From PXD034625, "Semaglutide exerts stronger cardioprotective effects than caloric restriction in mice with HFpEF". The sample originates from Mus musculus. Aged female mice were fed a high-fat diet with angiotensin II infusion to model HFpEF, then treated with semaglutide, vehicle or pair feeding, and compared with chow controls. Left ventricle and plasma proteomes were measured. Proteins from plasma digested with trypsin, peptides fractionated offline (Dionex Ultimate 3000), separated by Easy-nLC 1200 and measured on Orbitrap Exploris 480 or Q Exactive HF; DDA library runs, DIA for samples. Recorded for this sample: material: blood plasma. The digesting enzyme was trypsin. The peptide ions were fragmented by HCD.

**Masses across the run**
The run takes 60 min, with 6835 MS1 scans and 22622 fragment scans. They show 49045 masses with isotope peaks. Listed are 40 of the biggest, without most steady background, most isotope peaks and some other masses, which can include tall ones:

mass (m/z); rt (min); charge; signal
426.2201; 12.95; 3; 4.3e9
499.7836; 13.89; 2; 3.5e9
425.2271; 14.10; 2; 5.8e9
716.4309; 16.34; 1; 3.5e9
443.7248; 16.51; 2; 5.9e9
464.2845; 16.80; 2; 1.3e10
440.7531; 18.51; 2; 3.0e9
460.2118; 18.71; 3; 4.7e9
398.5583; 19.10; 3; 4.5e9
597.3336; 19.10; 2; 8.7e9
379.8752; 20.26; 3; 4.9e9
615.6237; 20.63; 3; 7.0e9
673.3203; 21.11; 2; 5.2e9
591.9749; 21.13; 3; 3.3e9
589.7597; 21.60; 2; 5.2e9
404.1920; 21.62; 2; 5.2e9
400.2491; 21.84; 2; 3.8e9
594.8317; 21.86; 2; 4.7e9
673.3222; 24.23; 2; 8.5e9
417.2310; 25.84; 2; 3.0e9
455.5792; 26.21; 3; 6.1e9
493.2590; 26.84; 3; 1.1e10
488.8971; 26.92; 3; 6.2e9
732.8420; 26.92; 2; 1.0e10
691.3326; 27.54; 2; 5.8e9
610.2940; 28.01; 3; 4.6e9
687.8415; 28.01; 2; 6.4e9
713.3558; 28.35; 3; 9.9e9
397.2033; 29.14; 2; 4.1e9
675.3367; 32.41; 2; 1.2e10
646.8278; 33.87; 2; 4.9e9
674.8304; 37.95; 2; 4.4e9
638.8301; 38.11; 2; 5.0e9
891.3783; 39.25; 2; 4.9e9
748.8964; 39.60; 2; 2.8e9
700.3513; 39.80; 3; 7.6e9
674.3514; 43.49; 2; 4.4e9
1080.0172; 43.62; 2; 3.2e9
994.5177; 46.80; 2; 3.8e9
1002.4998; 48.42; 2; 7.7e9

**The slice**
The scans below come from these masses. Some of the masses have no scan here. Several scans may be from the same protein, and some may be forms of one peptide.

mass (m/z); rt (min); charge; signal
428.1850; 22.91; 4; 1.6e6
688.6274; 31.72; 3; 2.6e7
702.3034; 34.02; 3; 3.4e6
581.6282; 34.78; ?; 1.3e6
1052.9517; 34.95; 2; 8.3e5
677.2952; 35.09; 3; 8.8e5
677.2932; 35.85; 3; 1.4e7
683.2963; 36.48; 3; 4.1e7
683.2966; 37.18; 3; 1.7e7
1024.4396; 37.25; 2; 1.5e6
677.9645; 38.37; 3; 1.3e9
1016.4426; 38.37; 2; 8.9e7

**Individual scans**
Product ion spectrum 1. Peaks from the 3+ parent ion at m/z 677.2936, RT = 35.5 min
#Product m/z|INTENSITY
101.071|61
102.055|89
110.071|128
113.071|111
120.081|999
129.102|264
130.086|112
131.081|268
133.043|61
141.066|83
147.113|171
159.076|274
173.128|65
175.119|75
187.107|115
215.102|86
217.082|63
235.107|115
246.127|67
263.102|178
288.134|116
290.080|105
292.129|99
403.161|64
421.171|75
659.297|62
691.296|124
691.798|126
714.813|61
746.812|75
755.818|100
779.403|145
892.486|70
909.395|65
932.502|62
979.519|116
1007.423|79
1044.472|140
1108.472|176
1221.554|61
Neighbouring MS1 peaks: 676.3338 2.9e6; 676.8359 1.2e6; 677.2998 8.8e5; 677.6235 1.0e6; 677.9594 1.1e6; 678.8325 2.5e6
Matched peaks:
147.113 → y1
1007.423 → y9
1108.472 → y10
1221.554 → y11
691.296 → y12^2
755.818 → y13^2
159.076 → b2
421.171 → b4
129.102 → y1-18
130.086 → y1-17
1044.472 → y10-64
659.297 → y12-64^2
746.812 → y13-18^2
141.066 → b2-18
288.134 → b3-18
403.161 → b4-18
131.081 → a2
187.107 → int. DV-28
215.102 → int. DV
235.107 → int. FD-28
263.102 → int. FD
290.080 → int. EC[Carbamidomethyl]
102.055 → immonium E
110.071 → immonium H
120.081 → immonium F
133.043 → immonium C(cam)
691.798 → y12^2+i
Potential peptides:
1. GTFDVEC[Carbamidomethyl]LTTD[Dehydrated]HYTGGM[Oxidation]K | 0.15
2. GTFDVEC[Carbamidomethyl]LTT[Dehydrated]DHYTGGM[Oxidation]K | 0.10
3. GTFDVEC[Carbamidomethyl]LTTDHYT[Dehydrated]GGM[Oxidation]K | 0.05
The fragments leave the site open.

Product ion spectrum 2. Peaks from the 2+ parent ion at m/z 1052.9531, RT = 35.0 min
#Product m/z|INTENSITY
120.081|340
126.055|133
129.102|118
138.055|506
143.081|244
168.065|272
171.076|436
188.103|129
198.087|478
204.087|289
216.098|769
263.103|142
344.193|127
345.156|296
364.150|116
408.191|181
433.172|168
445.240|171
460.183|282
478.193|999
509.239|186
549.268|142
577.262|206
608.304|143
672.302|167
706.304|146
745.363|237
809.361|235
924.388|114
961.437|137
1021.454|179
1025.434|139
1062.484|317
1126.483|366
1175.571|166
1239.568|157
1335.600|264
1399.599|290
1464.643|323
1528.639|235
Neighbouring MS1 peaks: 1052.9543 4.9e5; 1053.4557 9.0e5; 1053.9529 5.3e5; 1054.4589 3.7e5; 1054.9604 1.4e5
Matched peaks:
408.191 → y4
509.239 → y5
672.302 → y6
809.361 → y7
924.388 → y8
1025.434 → y9
1126.483 → y10
1239.568 → y11
1399.599 → y12
1528.639 → y13
216.098 → b2
478.193 → b4
577.262 → b5
706.304 → b6
129.102 → y1-18
344.193 → y4-64
445.240 → y5-64
608.304 → y6-64
745.363 → y7-64
961.437 → y9-64
1062.484 → y10-64
1175.571 → y11-64
1335.600 → y12-64
1464.643 → y13-64
198.087 → b2-18
345.156 → b3-18
460.183 → b4-18
188.103 → a2
549.268 → a5
263.103 → int. FD
364.150 → int. TFD
120.081 → immonium F
Potential peptides:
1. [Carbamidomethyl]-GTFDVEC[Carbamidomethyl]LTTDHYTGGM[Oxidation]K | 0.70

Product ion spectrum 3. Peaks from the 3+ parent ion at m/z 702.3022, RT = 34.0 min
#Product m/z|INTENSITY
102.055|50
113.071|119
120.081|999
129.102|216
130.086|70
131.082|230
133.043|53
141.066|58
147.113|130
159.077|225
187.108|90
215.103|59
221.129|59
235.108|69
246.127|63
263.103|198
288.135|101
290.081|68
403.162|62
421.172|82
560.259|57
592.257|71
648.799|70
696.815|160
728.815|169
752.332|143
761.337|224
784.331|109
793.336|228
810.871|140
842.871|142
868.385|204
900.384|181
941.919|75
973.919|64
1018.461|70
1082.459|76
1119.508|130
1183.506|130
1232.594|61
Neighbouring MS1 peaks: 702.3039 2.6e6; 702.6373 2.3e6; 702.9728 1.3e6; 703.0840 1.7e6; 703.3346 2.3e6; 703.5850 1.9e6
Matched peaks:
147.113 → y1
1082.459 → y9
1183.506 → y10
592.257 → y10^2
648.799 → y11^2
728.815 → y12^2
793.336 → y13^2
842.871 → y14^2
900.384 → y15^2
973.919 → y16^2
159.077 → b2
421.172 → b4
129.102 → y1-18
130.086 → y1-17
1018.461 → y9-64
1119.508 → y10-64
560.259 → y10-64^2
1232.594 → y11-64
696.815 → y12-64^2
761.337 → y13-64^2
784.331 → y13-18^2
810.871 → y14-64^2
868.385 → y15-64^2
941.919 → y16-64^2
141.066 → b2-18
288.135 → b3-18
403.162 → b4-18
131.082 → a2
187.108 → int. DV-28
215.103 → int. DV
235.108 → int. FD-28
263.103 → int. FD
290.081 → int. EC[Carbamidomethyl]
102.055 → immonium E
120.081 → immonium F
133.043 → immonium C(cam)
Potential peptides:
1. GTFDVEC[Carbamidomethyl]LTTDH[Carbamidomethyl]YTGGM[Oxidation]K | 0.65

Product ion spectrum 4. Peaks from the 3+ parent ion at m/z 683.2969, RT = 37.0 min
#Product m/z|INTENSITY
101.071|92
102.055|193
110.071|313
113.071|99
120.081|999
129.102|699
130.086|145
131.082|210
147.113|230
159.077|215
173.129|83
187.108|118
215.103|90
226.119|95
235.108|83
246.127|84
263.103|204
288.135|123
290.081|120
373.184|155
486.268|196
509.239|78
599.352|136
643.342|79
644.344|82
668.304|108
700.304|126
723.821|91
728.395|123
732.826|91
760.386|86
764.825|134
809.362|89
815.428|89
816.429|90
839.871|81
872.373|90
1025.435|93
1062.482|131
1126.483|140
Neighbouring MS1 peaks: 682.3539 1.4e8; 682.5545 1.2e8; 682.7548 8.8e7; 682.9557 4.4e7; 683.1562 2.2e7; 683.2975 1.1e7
Matched peaks:
147.113 → y1
509.239 → y5
809.362 → y7
1025.435 → y9
1126.483 → y10
700.304 → y12^2
764.825 → y13^2
159.077 → b2
129.102 → y1-18
130.086 → y1-17
1062.482 → y10-64
668.304 → y12-64^2
732.826 → y13-64^2
288.135 → b3-18
131.082 → a2
187.108 → int. DV-28
215.103 → int. DV
235.108 → int. FD-28
263.103 → int. FD
290.081 → int. EC[Carbamidomethyl]
102.055 → immonium E
110.071 → immonium H
120.081 → immonium F
Potential peptides:
1. GTFDVEC[Carbamidomethyl]LTTDHYTGGM[Oxidation]K | 0.90

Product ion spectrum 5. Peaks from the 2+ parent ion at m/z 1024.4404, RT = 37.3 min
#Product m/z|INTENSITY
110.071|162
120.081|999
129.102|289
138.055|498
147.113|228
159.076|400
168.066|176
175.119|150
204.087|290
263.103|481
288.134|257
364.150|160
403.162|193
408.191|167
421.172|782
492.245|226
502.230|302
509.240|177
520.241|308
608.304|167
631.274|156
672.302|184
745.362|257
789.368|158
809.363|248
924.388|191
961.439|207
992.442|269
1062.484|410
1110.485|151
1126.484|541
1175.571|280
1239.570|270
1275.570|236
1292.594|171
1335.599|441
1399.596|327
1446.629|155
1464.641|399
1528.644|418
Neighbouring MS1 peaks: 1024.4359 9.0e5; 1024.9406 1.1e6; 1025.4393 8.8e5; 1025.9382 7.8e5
The same neutral mass as scan 4, at another charge and at about the same time. The peaks in common include scan 4's b2, y1, y5, y7 and y10.
Matched peaks:
147.113 → y1
408.191 → y4
509.240 → y5
672.302 → y6
809.363 → y7
924.388 → y8
1126.484 → y10
1239.570 → y11
1399.596 → y12
1528.644 → y13
159.076 → b2
421.172 → b4
520.241 → b5
129.102 → y1-18
608.304 → y6-64
745.362 → y7-64
961.439 → y9-64
1062.484 → y10-64
1175.571 → y11-64
1335.599 → y12-64
1464.641 → y13-64
288.134 → b3-18
403.162 → b4-18
502.230 → b5-18
631.274 → b6-18
492.245 → a5
992.442 → precursor-64^2
263.103 → int. FD
364.150 → int. TFD
110.071 → immonium H
120.081 → immonium F
Potential peptides:
1. GTFDVEC[Carbamidomethyl]LTTDHYTGGM[Oxidation]K | 0.99

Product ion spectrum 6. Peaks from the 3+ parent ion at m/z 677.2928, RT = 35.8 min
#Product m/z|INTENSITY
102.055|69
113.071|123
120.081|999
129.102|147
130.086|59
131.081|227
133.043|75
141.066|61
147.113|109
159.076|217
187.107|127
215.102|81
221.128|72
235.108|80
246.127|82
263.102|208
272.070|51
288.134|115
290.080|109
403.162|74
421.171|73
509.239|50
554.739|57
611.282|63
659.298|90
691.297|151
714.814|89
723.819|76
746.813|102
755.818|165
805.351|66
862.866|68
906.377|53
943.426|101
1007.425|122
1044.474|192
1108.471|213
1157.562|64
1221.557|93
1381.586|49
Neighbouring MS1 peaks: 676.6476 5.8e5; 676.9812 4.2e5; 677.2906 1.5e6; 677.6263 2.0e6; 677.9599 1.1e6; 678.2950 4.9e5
Against scan 5, this peptide measures about 18.01 Da lighter. Recurring here: scan 5's b2, b4, y1 and y5. Moved by the same mass: that scan's y8 to 906.377, y10 to 1108.471, y11 to 1221.557, y12 to 1381.586.
Matched peaks:
147.113 → y1
509.239 → y5
906.377 → y8
1007.425 → y9
1108.471 → y10
554.739 → y10^2
1221.557 → y11
611.282 → y11^2
1381.586 → y12
691.297 → y12^2
755.818 → y13^2
805.351 → y14^2
862.866 → y15^2
159.076 → b2
421.171 → b4
129.102 → y1-18
130.086 → y1-17
943.426 → y9-64
1044.474 → y10-64
1157.562 → y11-64
659.298 → y12-64^2
723.819 → y13-64^2
746.813 → y13-18^2
141.066 → b2-18
288.134 → b3-18
403.162 → b4-18
131.081 → a2
187.107 → int. DV-28
215.102 → int. DV
235.108 → int. FD-28
263.102 → int. FD
272.070 → int. EC[Carbamidomethyl]-18
290.080 → int. EC[Carbamidomethyl]
102.055 → immonium E
120.081 → immonium F
133.043 → immonium C(cam)
Potential peptides:
1. GTFDVEC[Carbamidomethyl]LTTD[Dehydrated]HYTGGM[Oxidation]K | 0.80

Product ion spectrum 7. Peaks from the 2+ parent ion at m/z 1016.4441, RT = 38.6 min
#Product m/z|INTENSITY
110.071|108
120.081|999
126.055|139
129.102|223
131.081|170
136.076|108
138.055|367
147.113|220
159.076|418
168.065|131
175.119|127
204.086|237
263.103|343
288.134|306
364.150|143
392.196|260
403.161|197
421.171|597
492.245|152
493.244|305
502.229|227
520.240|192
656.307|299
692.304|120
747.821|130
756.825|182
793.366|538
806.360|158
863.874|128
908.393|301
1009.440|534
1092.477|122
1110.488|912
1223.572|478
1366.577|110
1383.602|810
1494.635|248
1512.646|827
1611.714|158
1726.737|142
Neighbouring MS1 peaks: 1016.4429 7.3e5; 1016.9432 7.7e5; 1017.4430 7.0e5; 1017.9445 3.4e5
Against scan 5, this peptide measures about 15.99 Da lighter. Recurring here: scan 5's b2, b4, b5 and y1. Shifted by that mass: scan 5's y4 to 392.196, y5 to 493.244, y6 to 656.307, y7 to 793.366, y8 to 908.393.
Matched peaks:
147.113 → y1
392.196 → y4
493.244 → y5
656.307 → y6
793.366 → y7
908.393 → y8
1009.440 → y9
1110.488 → y10
1223.572 → y11
1383.602 → y12
692.304 → y12^2
1512.646 → y13
756.825 → y13^2
1611.714 → y14
806.360 → y14^2
1726.737 → y15
863.874 → y15^2
159.076 → b2
421.171 → b4
520.240 → b5
129.102 → y1-18
1092.477 → y10-18
1366.577 → y12-17
1494.635 → y13-18
747.821 → y13-18^2
288.134 → b3-18
403.161 → b4-18
502.229 → b5-18
131.081 → a2
492.245 → a5
263.103 → int. FD
364.150 → int. TFD
110.071 → immonium H
120.081 → immonium F
136.076 → immonium Y
Potential peptides:
1. GTFDVEC[Carbamidomethyl]LTTDHYTGGMK | 0.99

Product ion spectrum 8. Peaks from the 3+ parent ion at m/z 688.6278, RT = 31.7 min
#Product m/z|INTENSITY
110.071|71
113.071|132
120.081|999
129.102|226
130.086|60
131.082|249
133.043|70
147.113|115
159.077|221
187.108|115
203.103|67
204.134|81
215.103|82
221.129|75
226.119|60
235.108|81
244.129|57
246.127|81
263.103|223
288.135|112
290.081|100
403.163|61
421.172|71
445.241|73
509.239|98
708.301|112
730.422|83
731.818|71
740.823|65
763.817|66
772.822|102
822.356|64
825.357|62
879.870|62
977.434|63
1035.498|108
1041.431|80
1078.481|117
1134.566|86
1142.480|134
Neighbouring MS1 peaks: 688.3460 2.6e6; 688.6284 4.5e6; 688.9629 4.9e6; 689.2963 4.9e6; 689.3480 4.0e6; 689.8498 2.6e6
Relative to scan 4, this peptide measures about 15.99 Da heavier. Shared peaks include that scan's b2, y1 and y5. Shifted by that mass, divided by the ion's charge: that scan's y7 to 825.357, y9 to 1041.431, y10 to 1142.480, y12^2 to 708.301, y13^2 to 772.822.
Matched peaks:
147.113 → y1
509.239 → y5
825.357 → y7
1041.431 → y9
1142.480 → y10
708.301 → y12^2
772.822 → y13^2
822.356 → y14^2
879.870 → y15^2
159.077 → b2
421.172 → b4
129.102 → y1-18
130.086 → y1-17
445.241 → y5-64
977.434 → y9-64
1078.481 → y10-64
740.823 → y13-64^2
763.817 → y13-18^2
288.135 → b3-18
403.163 → b4-18
131.082 → a2
187.108 → int. DV-28
203.103 → int. TT
215.103 → int. DV
235.108 → int. FD-28
263.103 → int. FD
290.081 → int. EC[Carbamidomethyl]
110.071 → immonium H
120.081 → immonium F
133.043 → immonium C(cam)
Potential peptides:
1. GTFDVEC[Carbamidomethyl]LTTDH[Oxidation]YTGGM[Oxidation]K | 0.70

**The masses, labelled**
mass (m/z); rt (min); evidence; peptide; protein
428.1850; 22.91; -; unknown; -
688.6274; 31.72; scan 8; GTFDVEC[Carbamidomethyl]LTTDH[Oxidation]YTGGM[Oxidation]K (uncertain); Cp, if the peptide is right
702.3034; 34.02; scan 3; GTFDVEC[Carbamidomethyl]LTTDH[Carbamidomethyl]YTGGM[Oxidation]K (uncertain); Cp, if the peptide is right
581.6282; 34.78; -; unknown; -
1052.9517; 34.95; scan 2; [Carbamidomethyl]-GTFDVEC[Carbamidomethyl]LTTDHYTGGM[Oxidation]K (uncertain); Cp, if the peptide is right
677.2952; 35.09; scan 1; GTFDVEC[Carbamidomethyl]LTTD[Dehydrated]HYTGGM[Oxidation]K (only a guess); Cp, if the peptide is right
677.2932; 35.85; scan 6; GTFDVEC[Carbamidomethyl]LTTD[Dehydrated]HYTGGM[Oxidation]K (uncertain); Cp, if the peptide is right
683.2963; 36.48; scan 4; GTFDVEC[Carbamidomethyl]LTTDHYTGGM[Oxidation]K; Cp
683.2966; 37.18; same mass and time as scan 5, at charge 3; GTFDVEC[Carbamidomethyl]LTTDHYTGGM[Oxidation]K; Cp
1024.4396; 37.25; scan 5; GTFDVEC[Carbamidomethyl]LTTDHYTGGM[Oxidation]K; Cp
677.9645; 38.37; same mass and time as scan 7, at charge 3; GTFDVEC[Carbamidomethyl]LTTDHYTGGMK; Cp
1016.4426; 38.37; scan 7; GTFDVEC[Carbamidomethyl]LTTDHYTGGMK; Cp